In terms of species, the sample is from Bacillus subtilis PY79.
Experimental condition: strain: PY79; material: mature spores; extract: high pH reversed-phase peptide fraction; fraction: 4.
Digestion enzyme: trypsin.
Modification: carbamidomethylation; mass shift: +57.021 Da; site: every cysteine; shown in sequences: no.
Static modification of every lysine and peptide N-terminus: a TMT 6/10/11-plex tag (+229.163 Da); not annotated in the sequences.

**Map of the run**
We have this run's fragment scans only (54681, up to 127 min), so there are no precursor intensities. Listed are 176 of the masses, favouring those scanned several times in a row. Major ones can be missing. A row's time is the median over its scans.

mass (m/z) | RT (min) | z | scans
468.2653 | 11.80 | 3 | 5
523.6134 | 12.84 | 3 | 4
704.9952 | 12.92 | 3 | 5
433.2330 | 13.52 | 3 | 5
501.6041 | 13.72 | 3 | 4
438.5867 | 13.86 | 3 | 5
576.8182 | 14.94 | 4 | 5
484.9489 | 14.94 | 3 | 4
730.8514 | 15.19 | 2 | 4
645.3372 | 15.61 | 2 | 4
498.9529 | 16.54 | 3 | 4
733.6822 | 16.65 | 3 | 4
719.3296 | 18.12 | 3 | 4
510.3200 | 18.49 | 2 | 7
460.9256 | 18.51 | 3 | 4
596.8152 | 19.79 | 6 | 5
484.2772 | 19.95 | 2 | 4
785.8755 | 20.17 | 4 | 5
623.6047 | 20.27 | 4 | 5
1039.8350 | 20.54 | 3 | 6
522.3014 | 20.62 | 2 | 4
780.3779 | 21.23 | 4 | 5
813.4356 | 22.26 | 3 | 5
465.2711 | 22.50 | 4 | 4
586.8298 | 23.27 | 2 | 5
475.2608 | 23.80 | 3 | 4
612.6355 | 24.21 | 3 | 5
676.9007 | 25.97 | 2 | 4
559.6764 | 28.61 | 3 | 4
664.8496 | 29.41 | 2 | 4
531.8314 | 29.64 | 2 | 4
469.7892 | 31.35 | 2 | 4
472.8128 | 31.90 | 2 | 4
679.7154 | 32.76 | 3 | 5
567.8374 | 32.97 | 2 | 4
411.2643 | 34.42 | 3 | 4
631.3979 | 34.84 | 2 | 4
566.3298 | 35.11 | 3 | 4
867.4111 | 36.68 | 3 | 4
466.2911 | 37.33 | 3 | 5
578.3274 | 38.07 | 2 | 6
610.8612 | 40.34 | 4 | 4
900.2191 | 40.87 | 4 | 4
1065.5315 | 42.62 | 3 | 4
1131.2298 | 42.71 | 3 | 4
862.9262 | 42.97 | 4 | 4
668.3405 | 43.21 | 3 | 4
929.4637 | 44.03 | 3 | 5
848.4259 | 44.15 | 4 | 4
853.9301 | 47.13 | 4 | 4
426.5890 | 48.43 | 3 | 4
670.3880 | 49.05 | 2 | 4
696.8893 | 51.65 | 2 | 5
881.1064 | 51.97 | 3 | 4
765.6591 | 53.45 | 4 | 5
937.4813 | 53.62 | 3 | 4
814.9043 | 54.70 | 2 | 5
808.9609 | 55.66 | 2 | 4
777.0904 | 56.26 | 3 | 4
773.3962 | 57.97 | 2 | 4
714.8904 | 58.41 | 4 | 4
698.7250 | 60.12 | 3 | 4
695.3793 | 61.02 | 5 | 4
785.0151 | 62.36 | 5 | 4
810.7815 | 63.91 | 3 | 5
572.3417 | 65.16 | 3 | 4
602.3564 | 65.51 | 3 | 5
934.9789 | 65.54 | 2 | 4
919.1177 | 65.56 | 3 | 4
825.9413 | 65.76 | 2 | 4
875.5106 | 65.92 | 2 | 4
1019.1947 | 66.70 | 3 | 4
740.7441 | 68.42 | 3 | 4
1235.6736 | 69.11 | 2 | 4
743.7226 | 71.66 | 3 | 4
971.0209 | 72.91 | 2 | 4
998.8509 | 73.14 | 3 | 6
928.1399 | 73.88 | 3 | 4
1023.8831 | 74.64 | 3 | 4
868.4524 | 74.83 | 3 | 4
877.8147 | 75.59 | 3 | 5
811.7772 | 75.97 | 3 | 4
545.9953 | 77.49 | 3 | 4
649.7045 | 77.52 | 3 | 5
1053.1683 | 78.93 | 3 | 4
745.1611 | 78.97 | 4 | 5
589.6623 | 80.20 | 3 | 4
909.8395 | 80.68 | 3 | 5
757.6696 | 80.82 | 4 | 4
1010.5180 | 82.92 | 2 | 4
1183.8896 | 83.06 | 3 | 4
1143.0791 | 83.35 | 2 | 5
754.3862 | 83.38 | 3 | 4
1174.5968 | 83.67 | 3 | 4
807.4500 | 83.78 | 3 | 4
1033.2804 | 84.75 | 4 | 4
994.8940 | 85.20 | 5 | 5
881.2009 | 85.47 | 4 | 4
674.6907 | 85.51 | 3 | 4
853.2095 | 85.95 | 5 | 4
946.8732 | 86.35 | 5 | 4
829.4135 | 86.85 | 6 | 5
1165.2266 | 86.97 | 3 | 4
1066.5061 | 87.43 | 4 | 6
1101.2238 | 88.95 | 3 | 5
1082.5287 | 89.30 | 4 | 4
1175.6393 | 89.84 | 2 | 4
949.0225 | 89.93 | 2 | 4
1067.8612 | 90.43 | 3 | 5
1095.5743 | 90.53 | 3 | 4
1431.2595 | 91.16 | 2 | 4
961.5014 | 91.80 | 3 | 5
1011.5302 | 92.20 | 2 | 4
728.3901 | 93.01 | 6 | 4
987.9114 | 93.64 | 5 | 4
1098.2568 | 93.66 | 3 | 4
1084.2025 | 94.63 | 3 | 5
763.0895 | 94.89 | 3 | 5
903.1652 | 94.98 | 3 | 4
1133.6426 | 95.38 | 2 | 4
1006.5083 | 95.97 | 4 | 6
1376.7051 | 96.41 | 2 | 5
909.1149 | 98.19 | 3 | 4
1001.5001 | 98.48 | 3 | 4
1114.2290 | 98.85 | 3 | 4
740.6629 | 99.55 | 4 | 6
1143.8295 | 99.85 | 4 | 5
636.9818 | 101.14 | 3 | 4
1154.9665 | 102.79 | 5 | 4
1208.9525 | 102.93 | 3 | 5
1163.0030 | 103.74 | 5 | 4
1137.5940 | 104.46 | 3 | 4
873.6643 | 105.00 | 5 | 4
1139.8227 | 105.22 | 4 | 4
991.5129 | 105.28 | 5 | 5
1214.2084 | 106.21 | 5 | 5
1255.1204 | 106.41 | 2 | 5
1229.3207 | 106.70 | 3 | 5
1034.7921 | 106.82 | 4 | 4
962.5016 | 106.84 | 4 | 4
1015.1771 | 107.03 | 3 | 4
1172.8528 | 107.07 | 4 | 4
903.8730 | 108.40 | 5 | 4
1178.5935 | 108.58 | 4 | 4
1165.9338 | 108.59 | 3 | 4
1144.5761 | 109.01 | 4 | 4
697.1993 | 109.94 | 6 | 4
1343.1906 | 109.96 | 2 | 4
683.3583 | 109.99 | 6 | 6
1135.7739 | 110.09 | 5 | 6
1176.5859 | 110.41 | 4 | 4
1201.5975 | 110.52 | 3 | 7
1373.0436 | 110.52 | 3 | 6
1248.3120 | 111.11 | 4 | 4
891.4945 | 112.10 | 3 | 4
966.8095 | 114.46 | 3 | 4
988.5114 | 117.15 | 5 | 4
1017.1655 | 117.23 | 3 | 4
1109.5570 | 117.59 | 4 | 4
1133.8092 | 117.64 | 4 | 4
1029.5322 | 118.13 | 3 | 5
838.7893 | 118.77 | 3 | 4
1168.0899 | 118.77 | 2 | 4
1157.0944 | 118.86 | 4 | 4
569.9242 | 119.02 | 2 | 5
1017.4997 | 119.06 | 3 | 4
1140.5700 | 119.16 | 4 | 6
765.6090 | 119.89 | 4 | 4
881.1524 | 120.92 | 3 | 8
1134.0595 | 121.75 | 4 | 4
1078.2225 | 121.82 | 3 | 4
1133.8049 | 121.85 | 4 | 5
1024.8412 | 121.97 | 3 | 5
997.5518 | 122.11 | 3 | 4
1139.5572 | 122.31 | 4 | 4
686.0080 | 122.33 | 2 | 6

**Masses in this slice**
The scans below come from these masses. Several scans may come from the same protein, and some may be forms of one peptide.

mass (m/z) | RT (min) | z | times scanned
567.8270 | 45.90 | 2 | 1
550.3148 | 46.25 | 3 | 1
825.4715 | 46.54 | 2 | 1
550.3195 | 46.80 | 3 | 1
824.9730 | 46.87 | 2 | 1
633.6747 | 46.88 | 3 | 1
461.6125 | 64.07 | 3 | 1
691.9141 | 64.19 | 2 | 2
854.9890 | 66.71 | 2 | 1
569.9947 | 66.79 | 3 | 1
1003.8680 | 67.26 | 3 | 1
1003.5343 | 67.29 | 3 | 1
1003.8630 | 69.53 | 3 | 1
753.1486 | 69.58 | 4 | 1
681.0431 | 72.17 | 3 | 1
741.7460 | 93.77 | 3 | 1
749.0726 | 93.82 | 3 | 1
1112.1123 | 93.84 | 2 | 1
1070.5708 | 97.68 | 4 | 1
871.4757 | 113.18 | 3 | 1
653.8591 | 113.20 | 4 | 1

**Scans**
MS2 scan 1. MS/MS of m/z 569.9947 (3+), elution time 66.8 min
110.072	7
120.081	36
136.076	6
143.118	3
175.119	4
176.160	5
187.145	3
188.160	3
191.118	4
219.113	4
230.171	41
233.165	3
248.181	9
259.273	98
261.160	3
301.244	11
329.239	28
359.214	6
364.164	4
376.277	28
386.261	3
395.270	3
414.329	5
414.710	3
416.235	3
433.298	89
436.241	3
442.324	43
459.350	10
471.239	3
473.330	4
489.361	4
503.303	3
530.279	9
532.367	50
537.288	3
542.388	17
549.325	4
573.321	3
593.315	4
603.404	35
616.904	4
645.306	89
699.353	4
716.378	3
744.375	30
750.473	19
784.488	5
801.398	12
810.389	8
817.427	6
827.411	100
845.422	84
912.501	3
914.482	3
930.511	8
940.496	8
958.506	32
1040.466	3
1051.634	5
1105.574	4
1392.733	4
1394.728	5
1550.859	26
Annotated peaks: y1 (376.277) | y2 (433.298) | y3 (532.367) | y4 (603.404) | y5 (750.473) | b1 (359.214) | b2 (416.235) | b3 (530.279) | b4 (645.306) | b5 (744.375) | b6 (845.422) | b7 (958.506) | b8 (1105.574) | b6-18 (827.411) | b7-18 (940.496) | a5 (716.378) | a6 (817.427) | a7 (930.511) | FA-28 internal (191.118) | FA internal (219.113) | LF-28 internal (233.165) | LF internal (261.160) | immonium F (120.081) | tag ion (230.171)
Possible peptides:
1) EGNDVTLFAVGK, 0.99
From: Acetoin:2,6-dichlorophenolindophenol oxidoreductase subunit beta (acoB, O34591)

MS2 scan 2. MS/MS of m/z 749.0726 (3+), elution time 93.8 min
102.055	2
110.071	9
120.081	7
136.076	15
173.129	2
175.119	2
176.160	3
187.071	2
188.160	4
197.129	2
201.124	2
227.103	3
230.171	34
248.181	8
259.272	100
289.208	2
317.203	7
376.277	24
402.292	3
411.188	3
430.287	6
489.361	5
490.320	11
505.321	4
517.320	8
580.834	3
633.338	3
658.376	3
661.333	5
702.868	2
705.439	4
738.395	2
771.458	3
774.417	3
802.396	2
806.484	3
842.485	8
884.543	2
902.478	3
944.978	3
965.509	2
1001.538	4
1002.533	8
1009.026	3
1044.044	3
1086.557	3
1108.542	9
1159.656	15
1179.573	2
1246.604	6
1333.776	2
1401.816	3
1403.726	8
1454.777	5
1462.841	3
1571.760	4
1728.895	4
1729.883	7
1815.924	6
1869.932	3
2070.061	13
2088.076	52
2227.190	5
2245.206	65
Annotated peaks: y1 (376.277) | y2 (505.321) | y4 (705.439) | y5 (806.484) | y10 (1403.726) | y13 (1728.895) | y14 (1815.924) | b1 (317.203) | b2 (430.287) | b3 (517.320) | b6 (842.485) | b8 (1108.542) | b9 (1179.573) | b15 (1869.932) | a1 (289.208) | a2 (402.292) | precursor (2245.206) | immonium E (102.055) | immonium F (120.081) | tag ion (230.171)
Possible peptides:
1) SLSPLDEDAIFTSLEK and a sodium ion in place of a proton (+21.982 Da), position not fixed by the fragments, 0.90
From: Acetoin:2,6-dichlorophenolindophenol oxidoreductase subunit beta (acoB, O34591)

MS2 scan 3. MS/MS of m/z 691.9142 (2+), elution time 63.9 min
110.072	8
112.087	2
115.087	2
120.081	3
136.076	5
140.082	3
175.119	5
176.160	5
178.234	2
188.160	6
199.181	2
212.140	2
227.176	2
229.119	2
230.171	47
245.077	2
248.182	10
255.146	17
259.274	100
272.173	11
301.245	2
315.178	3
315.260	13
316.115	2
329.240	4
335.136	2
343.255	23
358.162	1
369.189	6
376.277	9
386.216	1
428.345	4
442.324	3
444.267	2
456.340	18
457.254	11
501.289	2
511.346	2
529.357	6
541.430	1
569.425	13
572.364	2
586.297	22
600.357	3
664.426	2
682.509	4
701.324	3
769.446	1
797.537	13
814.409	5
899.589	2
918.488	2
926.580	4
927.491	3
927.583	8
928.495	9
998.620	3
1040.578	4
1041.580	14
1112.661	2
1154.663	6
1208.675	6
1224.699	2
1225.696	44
Annotated peaks: y1 (175.119) | y2 (272.173) | y3 (386.216) | y4 (457.254) | y5 (586.297) | y6 (701.324) | y7 (814.409) | y8 (927.491) | y9 (1040.578) | b1 (343.255) | b2 (456.340) | b3 (569.425) | b4 (682.509) | b5 (797.537) | b6 (926.580) | y2-17 (255.146) | y3-17 (369.189) | a1 (315.260) | a2 (428.345) | a3 (541.430) | DEA internal (316.115) | IDE internal (358.162) | immonium R-17 (112.087) | tag ion (230.171)
Possible peptides:
1) LIIIDEANPR, 0.99
From: Acetoin:2,6-dichlorophenolindophenol oxidoreductase subunit beta (acoB, O34591)

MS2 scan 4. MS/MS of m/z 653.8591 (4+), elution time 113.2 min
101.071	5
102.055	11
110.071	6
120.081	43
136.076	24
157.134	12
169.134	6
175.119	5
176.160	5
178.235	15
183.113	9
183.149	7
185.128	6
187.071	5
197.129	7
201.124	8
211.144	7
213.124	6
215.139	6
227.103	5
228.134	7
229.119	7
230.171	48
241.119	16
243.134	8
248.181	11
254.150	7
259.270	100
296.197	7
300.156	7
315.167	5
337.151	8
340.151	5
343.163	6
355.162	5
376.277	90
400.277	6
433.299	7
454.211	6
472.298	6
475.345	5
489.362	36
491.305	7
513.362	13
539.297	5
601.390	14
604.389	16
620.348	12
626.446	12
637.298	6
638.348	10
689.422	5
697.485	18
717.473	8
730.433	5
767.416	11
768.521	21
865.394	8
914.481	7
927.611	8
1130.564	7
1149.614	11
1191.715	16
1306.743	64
Annotated peaks: y1 (376.277) | y2 (491.305) | y3 (620.348) | y4 (767.416) | y5 (914.481) | b2 (400.277) | b3 (513.362) | b4 (626.446) | b5 (697.485) | b6 (768.521) | immonium E (102.055) | immonium F (120.081) | tag ion (230.171)
Possible peptides:
1) GLLLAAIEDNDPVFFFEDK selected as M+1, 0.95
From: Acetoin:2,6-dichlorophenolindophenol oxidoreductase subunit beta (acoB, O34591)

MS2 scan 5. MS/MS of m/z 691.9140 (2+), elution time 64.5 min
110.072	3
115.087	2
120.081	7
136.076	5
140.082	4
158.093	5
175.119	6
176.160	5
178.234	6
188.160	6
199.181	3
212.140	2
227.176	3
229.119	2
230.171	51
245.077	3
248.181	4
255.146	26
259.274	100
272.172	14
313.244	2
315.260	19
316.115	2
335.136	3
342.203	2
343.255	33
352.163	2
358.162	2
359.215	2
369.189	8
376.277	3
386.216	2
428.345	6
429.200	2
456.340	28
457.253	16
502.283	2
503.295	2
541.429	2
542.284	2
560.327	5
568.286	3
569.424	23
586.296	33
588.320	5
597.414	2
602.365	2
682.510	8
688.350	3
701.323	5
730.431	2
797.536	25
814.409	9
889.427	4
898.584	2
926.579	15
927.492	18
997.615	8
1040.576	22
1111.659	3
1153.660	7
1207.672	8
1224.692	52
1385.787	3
The same precursor as scan 3. Recurring here: scan 3's y2, y3, y4, y5, y6, y7, y8 and y9.
Annotated peaks: y1 (175.119) | y2 (272.172) | y3 (386.216) | y4 (457.253) | y5 (586.296) | y6 (701.323) | y7 (814.409) | y8 (927.492) | y9 (1040.576) | b1 (343.255) | b2 (456.340) | b3 (569.424) | b4 (682.510) | b5 (797.536) | b6 (926.579) | b7 (997.615) | b8 (1111.659) | y1-17 (158.093) | y2-17 (255.146) | y3-17 (369.189) | y5-18 (568.286) | a1 (315.260) | a2 (428.345) | a3 (541.429) | a6 (898.584) | II-28 internal (199.181) | II internal (227.176) | ID internal (229.119) | DE internal (245.077) | DEA internal (316.115) | IID internal (342.203) | IDE internal (358.162) | IDEA internal (429.200) | tag ion (230.171)
Possible peptides:
1) LIIIDEANPR, 0.99
From: Acetoin:2,6-dichlorophenolindophenol oxidoreductase subunit beta (acoB, O34591)

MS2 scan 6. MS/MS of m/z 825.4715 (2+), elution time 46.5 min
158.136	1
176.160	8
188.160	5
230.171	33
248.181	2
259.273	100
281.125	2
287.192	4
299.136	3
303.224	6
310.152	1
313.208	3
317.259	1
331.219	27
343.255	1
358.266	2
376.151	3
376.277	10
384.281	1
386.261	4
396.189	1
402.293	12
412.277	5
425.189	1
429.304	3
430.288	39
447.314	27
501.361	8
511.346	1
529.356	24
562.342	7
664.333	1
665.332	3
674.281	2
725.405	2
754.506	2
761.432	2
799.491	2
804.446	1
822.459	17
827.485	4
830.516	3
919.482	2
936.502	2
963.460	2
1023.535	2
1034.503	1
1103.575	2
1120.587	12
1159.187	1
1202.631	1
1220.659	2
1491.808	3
Annotated peaks: y1 (376.277) | y2 (447.314) | y3 (562.342) | y4 (725.405) | y5 (822.459) | y6 (936.502) | y7 (1023.535) | y8 (1120.587) | b1 (331.219) | b2 (430.288) | b3 (529.356) | b6 (827.485) | b9 (1202.631) | y1-18 (358.266) | y2-18 (429.304) | y5-18 (804.446) | y6-17 (919.482) | b2-18 (412.277) | b3-18 (511.346) | a1 (303.224) | a2 (402.293) | a3 (501.361) | a6 (799.491) | PSN-18 internal (281.125) | PSN internal (299.136) | PYD internal (376.151) | PSNP internal (396.189) | PSNPYD internal (674.281) | tag ion (230.171)
Possible peptides:
1) TVVPSNPYDAK selected as M+1, 0.99
From: Acetoin:2,6-dichlorophenolindophenol oxidoreductase subunit beta (acoB, O34591)

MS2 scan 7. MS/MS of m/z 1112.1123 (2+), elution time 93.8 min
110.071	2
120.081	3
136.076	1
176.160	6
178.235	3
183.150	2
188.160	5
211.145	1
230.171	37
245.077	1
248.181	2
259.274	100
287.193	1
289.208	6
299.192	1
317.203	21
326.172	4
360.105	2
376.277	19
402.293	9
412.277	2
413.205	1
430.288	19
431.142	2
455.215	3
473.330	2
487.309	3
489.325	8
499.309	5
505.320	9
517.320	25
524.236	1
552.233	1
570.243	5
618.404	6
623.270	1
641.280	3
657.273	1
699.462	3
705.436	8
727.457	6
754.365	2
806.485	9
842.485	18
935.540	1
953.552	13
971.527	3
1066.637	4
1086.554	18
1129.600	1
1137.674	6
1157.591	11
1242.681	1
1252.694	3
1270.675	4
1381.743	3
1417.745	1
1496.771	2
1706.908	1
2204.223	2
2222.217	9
Against scan 2, the neutral mass is about 21.99 Da lighter. The peaks in common include that scan's b1, b2, b3, b6, y1, y2, y4 and y5. Moved by the same mass: scan 2's b8 to 1086.554, b9 to 1157.591, y10 to 1381.743, y13 to 1706.908.
Annotated peaks: y1 (376.277) | y2 (505.320) | y3 (618.404) | y4 (705.436) | y5 (806.485) | y6 (953.552) | y7 (1066.637) | y8 (1137.674) | y9 (1252.694) | y10 (1381.743) | y11 (1496.771) | y13 (1706.908) | b1 (317.203) | b2 (430.288) | b3 (517.320) | b5 (727.457) | b6 (842.485) | b7 (971.527) | b8 (1086.554) | b9 (1157.591) | b10 (1270.675) | b11 (1417.745) | y2-18 (487.309) | y6-18 (935.540) | b2-18 (412.277) | b3-18 (499.309) | a1 (289.208) | a2 (402.293) | a3 (489.325) | a5 (699.462) | a9 (1129.600) | a10 (1242.681) | PL-28 internal (183.150) | PL internal (211.145) | DE internal (245.077) | PLD internal (326.172) | DED internal (360.105) | SPLD internal (413.205) | DEDA internal (431.142) | PLDE internal (455.215) | PLDED internal (570.243) | PLDEDA internal (641.280) | immonium F (120.081) | tag ion (230.171)
Possible peptides:
1) SLSPLDEDAIFTSLEK, 0.99
From: Acetoin:2,6-dichlorophenolindophenol oxidoreductase subunit beta (acoB, O34591)

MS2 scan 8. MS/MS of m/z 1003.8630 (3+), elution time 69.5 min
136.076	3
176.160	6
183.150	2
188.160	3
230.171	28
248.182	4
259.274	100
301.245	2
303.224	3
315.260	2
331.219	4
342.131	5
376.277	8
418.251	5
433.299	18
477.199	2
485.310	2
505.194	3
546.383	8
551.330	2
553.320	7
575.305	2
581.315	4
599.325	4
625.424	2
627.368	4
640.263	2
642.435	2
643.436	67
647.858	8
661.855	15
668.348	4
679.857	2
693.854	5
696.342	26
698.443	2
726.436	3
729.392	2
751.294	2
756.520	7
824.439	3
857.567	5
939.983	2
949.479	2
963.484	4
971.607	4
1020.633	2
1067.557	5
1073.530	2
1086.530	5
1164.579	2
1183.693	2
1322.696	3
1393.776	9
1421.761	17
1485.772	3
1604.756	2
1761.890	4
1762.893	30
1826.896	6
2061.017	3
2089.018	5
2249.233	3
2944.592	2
Annotated peaks: y1 (376.277) | y2 (433.299) | y3 (546.383) | y4 (643.436) | y5 (756.520) | y6 (857.567) | y7 (1020.633) | y8 (1183.693) | b1 (331.219) | b2 (418.251) | b3 (581.315) | b4 (696.342) | b8^2 (693.854) | b9 (1485.772) | b12 (1826.896) | y4-18 (625.424) | b8-64 (1322.696) | b12-64 (1762.893) | b14-64 (2089.018) | a1 (303.224) | a3 (553.320) | a4 (668.348) | PED internal (342.131) | PEDY internal (505.194) | immonium Y (136.076) | tag ion (230.171)
Possible peptides:
1) TSYN(+0.98)M(+15.99)KGEVPEDYYTIPLGK, 0.99
From: Acetoin:2,6-dichlorophenolindophenol oxidoreductase subunit beta (acoB, O34591)

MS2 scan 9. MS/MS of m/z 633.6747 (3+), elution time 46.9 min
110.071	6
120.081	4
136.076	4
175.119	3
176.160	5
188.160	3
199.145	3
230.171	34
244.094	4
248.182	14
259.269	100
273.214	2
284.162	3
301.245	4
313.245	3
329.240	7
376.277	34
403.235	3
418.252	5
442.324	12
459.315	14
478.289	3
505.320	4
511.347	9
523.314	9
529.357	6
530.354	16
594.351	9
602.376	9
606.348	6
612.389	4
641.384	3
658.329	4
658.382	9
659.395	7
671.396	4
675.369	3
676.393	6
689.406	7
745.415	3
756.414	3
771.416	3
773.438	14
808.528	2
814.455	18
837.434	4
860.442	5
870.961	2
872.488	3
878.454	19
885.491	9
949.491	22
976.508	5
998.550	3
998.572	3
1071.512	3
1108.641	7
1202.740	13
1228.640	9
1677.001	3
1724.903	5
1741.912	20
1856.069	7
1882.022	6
Annotated peaks: y1 (376.277) | y2 (523.314) | y3 (594.351) | y5 (837.434) | b1 (329.240) | b2 (442.324) | b3 (529.357) | b4 (676.393) | b6 (878.454) | b7 (949.491) | y2-64 (459.315) | y3-64 (530.354) | y4-64 (659.395) | y5-64 (773.438) | b3-18 (511.347) | b4-18 (658.382) | b5-18 (745.415) | b6-64 (814.455) | b6-18 (860.442) | b7-64 (885.491) | b8-64 (998.572) | a1 (301.245) | tag ion (230.171)
Possible peptides:
1) VISM(+15.99)SDAINEAM(+15.99)K, 0.90
From: Acetoin:2,6-dichlorophenolindophenol oxidoreductase subunit beta (acoB, O34591)

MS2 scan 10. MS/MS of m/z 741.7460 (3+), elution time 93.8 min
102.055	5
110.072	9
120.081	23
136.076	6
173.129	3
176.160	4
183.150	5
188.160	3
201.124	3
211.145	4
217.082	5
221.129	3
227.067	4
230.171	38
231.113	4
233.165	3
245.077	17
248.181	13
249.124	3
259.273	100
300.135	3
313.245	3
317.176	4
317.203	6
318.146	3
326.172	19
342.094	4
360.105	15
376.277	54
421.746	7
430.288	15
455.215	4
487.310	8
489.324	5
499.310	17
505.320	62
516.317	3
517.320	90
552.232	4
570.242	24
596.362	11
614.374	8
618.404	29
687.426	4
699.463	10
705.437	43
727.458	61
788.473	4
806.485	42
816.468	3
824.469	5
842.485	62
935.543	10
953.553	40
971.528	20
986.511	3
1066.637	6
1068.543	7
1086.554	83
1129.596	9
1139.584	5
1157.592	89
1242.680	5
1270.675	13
Same neutral mass as scan 7, at another charge and at about the same time. Recurring here: scan 7's b10, y1, y2, y3, y4, y5, y6 and y7.
Annotated peaks: y1 (376.277) | y2 (505.320) | y3 (618.404) | y4 (705.437) | y5 (806.485) | y6 (953.553) | y7 (1066.637) | b1 (317.203) | b2 (430.288) | b3 (517.320) | b4 (614.374) | b5 (727.458) | b6 (842.485) | b7 (971.528) | b8 (1086.554) | b9 (1157.592) | b10 (1270.675) | y2-18 (487.310) | y4-18 (687.426) | y5-18 (788.473) | y6-18 (935.543) | b3-18 (499.310) | b4-18 (596.362) | b6-18 (824.469) | b8-18 (1068.543) | b9-18 (1139.584) | a3 (489.324) | a5 (699.463) | a9 (1129.596) | a10 (1242.680) | LS-28 internal (173.129) | PL-28 internal (183.150) | LS internal (201.124) | PL internal (211.145) | DE-28 internal (217.082) | FT-28 internal (221.129) | DE-18 internal (227.067) | FT-18 internal (231.113) | DE internal (245.077) | FT internal (249.124) | PLD internal (326.172) | DED-18 internal (342.094) | DED internal (360.105) | PLDE internal (455.215) | PLDED internal (570.242) | immonium E (102.055) | immonium F (120.081) | tag ion (230.171)
Possible peptides:
1) SLSPLDEDAIFTSLEK, 0.99
From: Acetoin:2,6-dichlorophenolindophenol oxidoreductase subunit beta (acoB, O34591)

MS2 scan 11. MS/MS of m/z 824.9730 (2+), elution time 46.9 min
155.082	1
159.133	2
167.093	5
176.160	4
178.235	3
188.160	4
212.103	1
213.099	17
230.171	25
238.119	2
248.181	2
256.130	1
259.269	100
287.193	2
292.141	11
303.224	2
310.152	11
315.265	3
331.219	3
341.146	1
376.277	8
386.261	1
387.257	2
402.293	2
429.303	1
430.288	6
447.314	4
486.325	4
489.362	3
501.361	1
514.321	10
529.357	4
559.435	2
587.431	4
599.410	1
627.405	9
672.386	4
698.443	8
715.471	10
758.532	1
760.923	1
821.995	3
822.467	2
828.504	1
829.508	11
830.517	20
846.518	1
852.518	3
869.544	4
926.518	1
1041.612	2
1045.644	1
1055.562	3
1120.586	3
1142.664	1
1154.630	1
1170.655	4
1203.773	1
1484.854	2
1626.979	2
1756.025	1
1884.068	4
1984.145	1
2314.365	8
Annotated peaks: y1 (376.277) | y2 (447.314) | y8 (1120.586) | b1 (331.219) | b2 (430.288) | b3 (529.357) | y2-18 (429.303) | a1 (303.224) | a2 (402.293) | a3 (501.361) | tag ion (230.171)
Possible peptides:
1) TVVPSNPYDAK, 0.90
From: Acetoin:2,6-dichlorophenolindophenol oxidoreductase subunit beta (acoB, O34591)

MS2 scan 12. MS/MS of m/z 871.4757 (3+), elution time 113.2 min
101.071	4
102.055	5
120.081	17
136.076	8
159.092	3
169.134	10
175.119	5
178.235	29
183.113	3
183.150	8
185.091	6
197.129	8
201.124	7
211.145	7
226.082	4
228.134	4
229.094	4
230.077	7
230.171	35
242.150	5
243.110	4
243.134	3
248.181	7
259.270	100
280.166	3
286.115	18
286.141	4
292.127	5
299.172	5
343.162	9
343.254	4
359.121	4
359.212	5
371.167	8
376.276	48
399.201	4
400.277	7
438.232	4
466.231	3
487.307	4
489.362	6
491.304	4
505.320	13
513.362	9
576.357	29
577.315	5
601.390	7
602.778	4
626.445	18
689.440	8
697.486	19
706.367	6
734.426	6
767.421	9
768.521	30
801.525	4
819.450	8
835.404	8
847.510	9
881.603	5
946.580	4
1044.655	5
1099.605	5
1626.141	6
Annotated peaks: y1 (376.276) | y2 (491.304) | y4 (767.421) | b2 (400.277) | b3 (513.362) | b4 (626.445) | b5 (697.486) | b6 (768.521) | b7 (881.603) | EDN internal (359.121) | immonium E (102.055) | immonium F (120.081) | tag ion (230.171)
Possible peptides:
1) GLLLAAIEDNDPVFFFEDK selected as M+1, 0.95
From: Acetoin:2,6-dichlorophenolindophenol oxidoreductase subunit beta (acoB, O34591)

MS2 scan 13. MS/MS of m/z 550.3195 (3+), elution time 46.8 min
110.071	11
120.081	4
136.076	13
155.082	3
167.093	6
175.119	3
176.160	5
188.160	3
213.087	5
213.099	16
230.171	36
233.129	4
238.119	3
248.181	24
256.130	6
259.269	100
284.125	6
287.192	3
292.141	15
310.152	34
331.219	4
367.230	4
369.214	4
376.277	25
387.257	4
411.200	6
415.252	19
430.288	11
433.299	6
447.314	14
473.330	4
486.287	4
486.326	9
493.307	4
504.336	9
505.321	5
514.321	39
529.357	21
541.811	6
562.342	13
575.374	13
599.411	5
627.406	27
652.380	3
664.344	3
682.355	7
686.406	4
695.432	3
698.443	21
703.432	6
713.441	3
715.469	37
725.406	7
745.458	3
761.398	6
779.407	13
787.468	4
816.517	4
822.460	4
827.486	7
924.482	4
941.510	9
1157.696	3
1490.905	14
The same neutral mass as scan 11, in a different charge state and at about the same time. Recurring here: scan 11's b1, b2, b3, y1 and y2.
Annotated peaks: y1 (376.277) | y2 (447.314) | y3 (562.342) | y4 (725.406) | y5 (822.460) | b1 (331.219) | b2 (430.288) | b3 (529.357) | b5 (713.441) | b6 (827.486) | b5-18 (695.432) | immonium Y (136.076) | tag ion (230.171)
Possible peptides:
1) TVVPSNPYDAK, 0.90
From: Acetoin:2,6-dichlorophenolindophenol oxidoreductase subunit beta (acoB, O34591)

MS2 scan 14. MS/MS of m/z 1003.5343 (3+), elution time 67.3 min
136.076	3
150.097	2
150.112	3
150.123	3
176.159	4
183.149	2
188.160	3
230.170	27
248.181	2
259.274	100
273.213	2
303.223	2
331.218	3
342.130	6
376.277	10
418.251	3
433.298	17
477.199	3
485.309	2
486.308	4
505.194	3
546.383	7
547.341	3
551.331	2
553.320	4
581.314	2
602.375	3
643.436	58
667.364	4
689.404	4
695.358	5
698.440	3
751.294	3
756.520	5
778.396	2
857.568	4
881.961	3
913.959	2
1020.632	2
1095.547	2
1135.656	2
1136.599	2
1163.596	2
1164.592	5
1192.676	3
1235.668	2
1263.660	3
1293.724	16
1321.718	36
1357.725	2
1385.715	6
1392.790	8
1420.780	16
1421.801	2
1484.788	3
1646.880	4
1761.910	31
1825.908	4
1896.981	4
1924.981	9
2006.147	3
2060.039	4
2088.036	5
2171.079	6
Relative to scan 8, the neutral mass is about 0.99 Da lighter. Shared peaks include that scan's b3, y1, y2, y3, y4, y5, y6 and y7. Moved by the same mass: scan 8's b4 to 695.358, b9 to 1484.788, b12 to 1825.908.
Annotated peaks: y1 (376.277) | y2 (433.298) | y3 (546.383) | y4 (643.436) | y5 (756.520) | y6 (857.568) | y7 (1020.632) | b1 (331.218) | b2 (418.251) | b3 (581.314) | b4 (695.358) | b8 (1385.715) | b9 (1484.788) | b12 (1825.908) | b5-64 (778.396) | b6-64 (1135.656) | b7-64 (1192.676) | b8-64 (1321.718) | b9-64 (1420.780) | b11-64 (1646.880) | b12-64 (1761.910) | b13-64 (1924.981) | b14-64 (2088.036) | a1 (303.223) | a3 (553.320) | a4 (667.364) | a8 (1357.725) | PED internal (342.130) | PEDY internal (505.194) | immonium Y (136.076) | tag ion (230.170)
Possible peptides:
1) TSYNM(+15.99)KGEVPEDYYTIPLGK, 0.99
From: Acetoin:2,6-dichlorophenolindophenol oxidoreductase subunit beta (acoB, O34591)

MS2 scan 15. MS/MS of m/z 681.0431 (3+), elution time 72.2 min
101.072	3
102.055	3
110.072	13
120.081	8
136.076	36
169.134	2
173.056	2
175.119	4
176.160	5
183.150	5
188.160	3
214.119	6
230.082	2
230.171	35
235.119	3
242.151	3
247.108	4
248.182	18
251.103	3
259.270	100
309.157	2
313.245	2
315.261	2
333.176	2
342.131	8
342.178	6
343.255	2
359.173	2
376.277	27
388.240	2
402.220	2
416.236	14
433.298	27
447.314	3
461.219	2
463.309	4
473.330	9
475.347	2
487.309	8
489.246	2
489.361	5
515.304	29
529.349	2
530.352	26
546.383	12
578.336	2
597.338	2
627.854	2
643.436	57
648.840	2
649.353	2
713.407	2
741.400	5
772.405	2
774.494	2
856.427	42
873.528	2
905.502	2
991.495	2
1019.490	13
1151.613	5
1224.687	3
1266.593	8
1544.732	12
Annotated peaks: y1 (376.277) | y2 (433.298) | y3 (546.383) | y4 (643.436) | b2 (416.236) | b3 (515.304) | b5 (741.400) | b6 (856.427) | b7 (1019.490) | a2 (388.240) | a3 (487.309) | a5 (713.407) | a7 (991.495) | PED internal (342.131) | immonium E (102.055) | immonium Y (136.076) | tag ion (230.171)
Possible peptides:
1) GEVPEDYYTIPLGK selected as M+2, 0.99
From: Acetoin:2,6-dichlorophenolindophenol oxidoreductase subunit beta (acoB, O34591)

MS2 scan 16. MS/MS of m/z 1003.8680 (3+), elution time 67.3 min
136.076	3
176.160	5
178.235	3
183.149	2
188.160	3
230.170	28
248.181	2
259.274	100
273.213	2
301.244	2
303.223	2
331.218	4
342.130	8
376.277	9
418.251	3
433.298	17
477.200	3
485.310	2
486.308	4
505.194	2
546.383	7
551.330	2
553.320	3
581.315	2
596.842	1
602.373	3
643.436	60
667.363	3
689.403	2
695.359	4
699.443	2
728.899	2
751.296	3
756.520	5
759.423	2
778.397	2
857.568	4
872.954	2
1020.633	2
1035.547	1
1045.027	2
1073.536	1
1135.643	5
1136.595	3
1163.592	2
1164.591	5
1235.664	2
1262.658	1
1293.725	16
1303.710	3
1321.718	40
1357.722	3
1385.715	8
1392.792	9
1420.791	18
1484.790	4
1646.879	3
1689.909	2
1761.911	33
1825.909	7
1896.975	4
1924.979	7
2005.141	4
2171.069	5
Annotated peaks: y1 (376.277) | y2 (433.298) | y3 (546.383) | y4 (643.436) | y5 (756.520) | y6 (857.568) | y7 (1020.633) | b1 (331.218) | b2 (418.251) | b3 (581.315) | b4 (695.359) | b8 (1385.715) | b9 (1484.790) | b12 (1825.909) | b5-64 (778.397) | b8-64 (1321.718) | b9-64 (1420.791) | b11-64 (1646.879) | b12-64 (1761.911) | b13-64 (1924.979) | a1 (303.223) | a3 (553.320) | a4 (667.363) | a8 (1357.722) | PED internal (342.130) | PEDY internal (505.194) | immonium Y (136.076) | tag ion (230.170)
Possible peptides:
1) TSYNM(+15.99)KGEVPEDYYTIPLGK selected as M+1, 0.99
From: Acetoin:2,6-dichlorophenolindophenol oxidoreductase subunit beta (acoB, O34591)

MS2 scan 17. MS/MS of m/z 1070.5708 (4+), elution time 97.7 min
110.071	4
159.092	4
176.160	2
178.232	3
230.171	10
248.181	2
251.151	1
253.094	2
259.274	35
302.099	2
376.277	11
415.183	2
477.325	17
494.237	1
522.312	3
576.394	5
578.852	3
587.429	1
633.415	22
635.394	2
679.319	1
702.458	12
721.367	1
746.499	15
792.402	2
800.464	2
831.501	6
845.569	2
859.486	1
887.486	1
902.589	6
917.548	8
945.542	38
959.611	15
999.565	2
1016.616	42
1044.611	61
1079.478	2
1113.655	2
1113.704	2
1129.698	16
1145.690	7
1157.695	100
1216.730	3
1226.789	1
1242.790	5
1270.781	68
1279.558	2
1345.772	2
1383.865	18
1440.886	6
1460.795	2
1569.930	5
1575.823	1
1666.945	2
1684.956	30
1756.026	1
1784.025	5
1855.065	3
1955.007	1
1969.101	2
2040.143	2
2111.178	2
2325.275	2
Annotated peaks: y1 (376.277) | y2 (477.325) | y3 (576.394) | y4 (633.415) | y5 (746.499) | y6 (845.569) | y7 (902.589) | y8 (959.611) | y9 (1145.690) | y10 (1216.730) | y11 (1345.772) | y12 (1460.795) | y13 (1575.823) | y16 (1955.007) | b1 (587.429) | b2 (702.458) | b3 (831.501) | b4 (945.542) | b5 (1044.611) | b6 (1157.695) | b7 (1270.781) | b8 (1383.865) | b9 (1440.886) | b10 (1569.930) | b11 (1684.956) | b12 (1784.025) | b13 (1855.065) | b15 (1969.101) | b16 (2040.143) | b17 (2111.178) | b19 (2325.275) | b11-18 (1666.945) | a4 (917.548) | a5 (1016.616) | a6 (1129.698) | a7 (1242.790) | a12 (1756.026) | HL internal (251.151) | DH internal (253.094) | GED internal (302.099) | IGED internal (415.183) | immonium H (110.071) | immonium W (159.092) | tag ion (230.171)
Possible peptides:
1) KDENVLLIGEDVAGGAAVDHLQ(+0.98)DDEAWGGVLGVTK, 0.70
2) KDENVLLIGEDVAGGAAVDHLQDDEAWGGVLGVTK selected as M+1, 0.20
The extra dalton could be deamidation or an isotope peak.
From: Acetoin:2,6-dichlorophenolindophenol oxidoreductase subunit beta (acoB, O34591)

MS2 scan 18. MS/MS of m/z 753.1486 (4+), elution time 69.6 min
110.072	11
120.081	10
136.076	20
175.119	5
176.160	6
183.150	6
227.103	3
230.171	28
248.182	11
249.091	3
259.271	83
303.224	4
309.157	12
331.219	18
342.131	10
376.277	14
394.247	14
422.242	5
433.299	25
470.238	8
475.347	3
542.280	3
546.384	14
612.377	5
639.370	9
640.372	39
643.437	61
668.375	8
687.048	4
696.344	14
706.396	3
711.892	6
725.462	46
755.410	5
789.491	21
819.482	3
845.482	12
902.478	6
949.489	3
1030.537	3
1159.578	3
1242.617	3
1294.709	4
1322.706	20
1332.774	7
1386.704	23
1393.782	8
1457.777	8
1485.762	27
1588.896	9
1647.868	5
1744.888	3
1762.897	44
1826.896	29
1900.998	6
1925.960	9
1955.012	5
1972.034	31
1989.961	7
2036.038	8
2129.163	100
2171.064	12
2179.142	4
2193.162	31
Same neutral mass as scan 8, in a different charge state and at about the same time. The peaks in common include scan 8's b1, b4, b9, b12, y1, y2, y3 and y4.
Annotated peaks: y1 (376.277) | y2 (433.299) | y3 (546.384) | y4 (643.437) | b1 (331.219) | b4 (696.344) | b8 (1386.704) | b9 (1485.762) | b12 (1826.896) | b13 (1989.961) | b8-64 (1322.706) | b11-64 (1647.868) | b12-64 (1762.897) | b13-64 (1925.960) | a1 (303.224) | a9 (1457.777) | PED internal (342.131) | immonium Y (136.076) | tag ion (230.171)
Possible peptides:
1) TSYN(+0.98)M(+15.99)KGEVPEDYYTIPLGK, 0.95
From: Acetoin:2,6-dichlorophenolindophenol oxidoreductase subunit beta (acoB, O34591)

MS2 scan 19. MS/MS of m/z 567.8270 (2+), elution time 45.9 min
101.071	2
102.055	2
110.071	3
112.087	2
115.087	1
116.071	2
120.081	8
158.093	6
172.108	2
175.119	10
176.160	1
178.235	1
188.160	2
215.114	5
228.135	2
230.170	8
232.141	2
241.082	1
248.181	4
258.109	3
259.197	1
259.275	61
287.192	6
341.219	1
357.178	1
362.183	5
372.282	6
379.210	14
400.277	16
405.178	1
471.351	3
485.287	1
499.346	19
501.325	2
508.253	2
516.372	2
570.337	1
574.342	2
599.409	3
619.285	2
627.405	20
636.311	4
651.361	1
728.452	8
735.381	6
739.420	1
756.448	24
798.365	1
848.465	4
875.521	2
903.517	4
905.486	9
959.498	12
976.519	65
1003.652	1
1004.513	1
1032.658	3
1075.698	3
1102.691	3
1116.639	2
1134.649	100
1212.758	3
Annotated peaks: y1 (175.119) | y2 (232.141) | y3 (379.210) | y4 (508.253) | y5 (636.311) | y6 (735.381) | y7 (848.465) | b1 (287.192) | b2 (400.277) | b3 (499.346) | b4 (627.405) | b5 (756.448) | b6 (903.517) | y1-17 (158.093) | y2-17 (215.114) | y3-17 (362.183) | y5-17 (619.285) | b5-17 (739.420) | a1 (259.197) | a2 (372.282) | a3 (471.351) | a4 (599.409) | a5 (728.452) | a6 (875.521) | precursor (1134.649) | LVQ internal (341.219) | VQE internal (357.178) | QEF internal (405.178) | immonium Q (101.071) | immonium E (102.055) | immonium R-17 (112.087) | immonium F (120.081) | tag ion (230.170)
Possible peptides:
1) GLVQEFGR, 0.99
From: Acetoin:2,6-dichlorophenolindophenol oxidoreductase subunit beta (acoB, O34591)

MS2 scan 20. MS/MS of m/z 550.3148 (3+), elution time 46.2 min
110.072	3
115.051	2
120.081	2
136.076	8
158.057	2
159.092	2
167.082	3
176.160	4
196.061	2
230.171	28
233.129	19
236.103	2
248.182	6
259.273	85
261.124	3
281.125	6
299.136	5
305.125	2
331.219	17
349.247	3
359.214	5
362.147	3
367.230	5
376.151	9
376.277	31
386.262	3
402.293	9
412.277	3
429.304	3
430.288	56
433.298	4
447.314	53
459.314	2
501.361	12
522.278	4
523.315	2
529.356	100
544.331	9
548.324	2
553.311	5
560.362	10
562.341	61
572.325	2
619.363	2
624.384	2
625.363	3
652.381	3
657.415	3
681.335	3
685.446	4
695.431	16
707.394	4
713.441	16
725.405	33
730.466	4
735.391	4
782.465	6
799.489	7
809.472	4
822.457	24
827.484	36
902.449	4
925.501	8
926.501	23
The same neutral mass as scan 11, at another charge. The peaks in common include scan 11's b1, b2, b3, y1 and y2.
Annotated peaks: y1 (376.277) | y2 (447.314) | y3 (562.341) | y4 (725.405) | y5 (822.457) | b1 (331.219) | b2 (430.288) | b3 (529.356) | b5 (713.441) | b6 (827.484) | y2-18 (429.304) | y3-18 (544.331) | y4-18 (707.394) | b2-18 (412.277) | b5-18 (695.431) | b6-18 (809.472) | a2 (402.293) | a3 (501.361) | a5 (685.446) | a6 (799.489) | PY-28 internal (233.129) | PY internal (261.124) | PSN-18 internal (281.125) | PSN internal (299.136) | PYD internal (376.151) | immonium Y (136.076) | tag ion (230.171)
Possible peptides:
1) TVVPSNPYDAK, 0.99
From: Acetoin:2,6-dichlorophenolindophenol oxidoreductase subunit beta (acoB, O34591)

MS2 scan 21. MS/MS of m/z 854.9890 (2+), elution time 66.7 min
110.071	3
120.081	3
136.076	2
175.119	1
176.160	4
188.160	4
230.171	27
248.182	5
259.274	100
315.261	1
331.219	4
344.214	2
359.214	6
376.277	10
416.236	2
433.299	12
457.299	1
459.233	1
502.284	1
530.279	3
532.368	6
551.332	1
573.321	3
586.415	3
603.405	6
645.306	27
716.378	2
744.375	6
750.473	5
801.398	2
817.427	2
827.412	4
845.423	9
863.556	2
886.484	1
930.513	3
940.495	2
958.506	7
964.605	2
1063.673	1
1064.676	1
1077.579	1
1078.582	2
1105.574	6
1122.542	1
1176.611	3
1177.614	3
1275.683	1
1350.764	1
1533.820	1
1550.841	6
Annotated peaks: y1 (376.277) | y2 (433.299) | y3 (532.368) | y4 (603.405) | y5 (750.473) | y6 (863.556) | y7 (964.605) | y8 (1063.673) | b1 (359.214) | b2 (416.236) | b3 (530.279) | b4 (645.306) | b5 (744.375) | b6 (845.423) | b7 (958.506) | b8 (1105.574) | b9 (1176.611) | b10 (1275.683) | b6-18 (827.412) | b7-18 (940.495) | a1 (331.219) | a3 (502.284) | a5 (716.378) | a6 (817.427) | a7 (930.513) | a8 (1077.579) | immonium F (120.081) | tag ion (230.171) | y8+i (1064.676) | a8+i (1078.582) | b9+i (1177.614)
Possible peptides:
1) EGNDVTLFAVGK selected as M+1, 0.99
From: Acetoin:2,6-dichlorophenolindophenol oxidoreductase subunit beta (acoB, O34591)

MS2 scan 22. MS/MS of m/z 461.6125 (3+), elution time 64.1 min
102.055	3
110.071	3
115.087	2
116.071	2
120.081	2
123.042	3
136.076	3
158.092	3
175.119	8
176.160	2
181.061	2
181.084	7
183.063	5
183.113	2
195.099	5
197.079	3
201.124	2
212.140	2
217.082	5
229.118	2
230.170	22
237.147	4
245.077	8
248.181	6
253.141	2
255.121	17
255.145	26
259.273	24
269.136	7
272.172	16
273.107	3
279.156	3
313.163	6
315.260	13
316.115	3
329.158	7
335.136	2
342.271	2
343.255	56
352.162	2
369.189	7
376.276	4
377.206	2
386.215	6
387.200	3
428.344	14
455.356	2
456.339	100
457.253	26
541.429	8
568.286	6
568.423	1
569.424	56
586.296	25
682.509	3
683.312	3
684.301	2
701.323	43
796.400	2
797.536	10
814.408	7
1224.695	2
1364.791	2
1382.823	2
The same neutral mass as scan 3, at another charge and at about the same time. Recurring here: that scan's b5, y1, y2, y3, y4, y5, y6 and y7.
Annotated peaks: y1 (175.119) | y2 (272.172) | y3 (386.215) | y4 (457.253) | y5 (586.296) | y6 (701.323) | y7 (814.408) | b1 (343.255) | b2 (456.339) | b3 (569.424) | b4 (682.509) | b5 (797.536) | y1-17 (158.092) | y2-17 (255.145) | y3-17 (369.189) | y5-18 (568.286) | y6-18 (683.312) | y6-17 (684.301) | y7-18 (796.400) | a1 (315.260) | a2 (428.344) | a3 (541.429) | precursor (1382.823) | ID-28 internal (201.124) | DE-28 internal (217.082) | ID internal (229.118) | DE internal (245.077) | DEA internal (316.115) | immonium E (102.055) | tag ion (230.170)
Possible peptides:
1) LIIIDEANPR, 0.99
From: Acetoin:2,6-dichlorophenolindophenol oxidoreductase subunit beta (acoB, O34591)

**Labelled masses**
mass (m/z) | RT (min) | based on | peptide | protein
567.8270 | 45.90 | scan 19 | GLVQEFGR | acoB
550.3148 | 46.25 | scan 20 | TVVPSNPYDAK | acoB
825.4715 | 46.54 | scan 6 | TVVPSNPYDAK selected as M+1 | acoB
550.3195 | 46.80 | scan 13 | TVVPSNPYDAK | acoB
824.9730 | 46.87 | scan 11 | TVVPSNPYDAK | acoB
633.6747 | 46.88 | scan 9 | VISM(+15.99)SDAINEAM(+15.99)K | acoB
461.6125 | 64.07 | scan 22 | LIIIDEANPR | acoB
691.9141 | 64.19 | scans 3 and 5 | LIIIDEANPR | acoB
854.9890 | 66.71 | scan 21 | EGNDVTLFAVGK selected as M+1 | acoB
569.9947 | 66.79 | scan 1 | EGNDVTLFAVGK | acoB
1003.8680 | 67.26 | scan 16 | TSYNM(+15.99)KGEVPEDYYTIPLGK selected as M+1 | acoB
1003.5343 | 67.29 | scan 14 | TSYNM(+15.99)KGEVPEDYYTIPLGK | acoB
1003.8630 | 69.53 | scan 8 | TSYN(+0.98)M(+15.99)KGEVPEDYYTIPLGK | acoB
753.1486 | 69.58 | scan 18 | TSYN(+0.98)M(+15.99)KGEVPEDYYTIPLGK | acoB
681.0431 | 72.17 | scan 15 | GEVPEDYYTIPLGK selected as M+2 | acoB
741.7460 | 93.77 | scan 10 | SLSPLDEDAIFTSLEK | acoB
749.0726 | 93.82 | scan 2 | SLSPLDEDAIFTSLEK, carrying a sodium ion in place of a proton (+21.982 Da) at an undetermined site | acoB
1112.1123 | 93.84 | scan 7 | SLSPLDEDAIFTSLEK | acoB
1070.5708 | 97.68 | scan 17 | KDENVLLIGEDVAGGAAVDHLQ(+0.98)DDEAWGGVLGVTK (uncertain) | acoB
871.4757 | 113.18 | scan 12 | GLLLAAIEDNDPVFFFEDK selected as M+1 | acoB
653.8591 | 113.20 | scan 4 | GLLLAAIEDNDPVFFFEDK selected as M+1 | acoB

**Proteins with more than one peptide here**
- Scans 1, 2, 3, 4, 5, 6, 7, 8, 9, 10, 11, 12, 13, 14, 15, 16, 17, 18, 19, 20, 21 and 22: 10 peptides of Acetoin:2,6-dichlorophenolindophenol oxidoreductase subunit beta (acoB, O34591). These scans cover residues 4-16, 21-63, 158-207, 213-224, 250-265 and 269-278 of its 342 residues.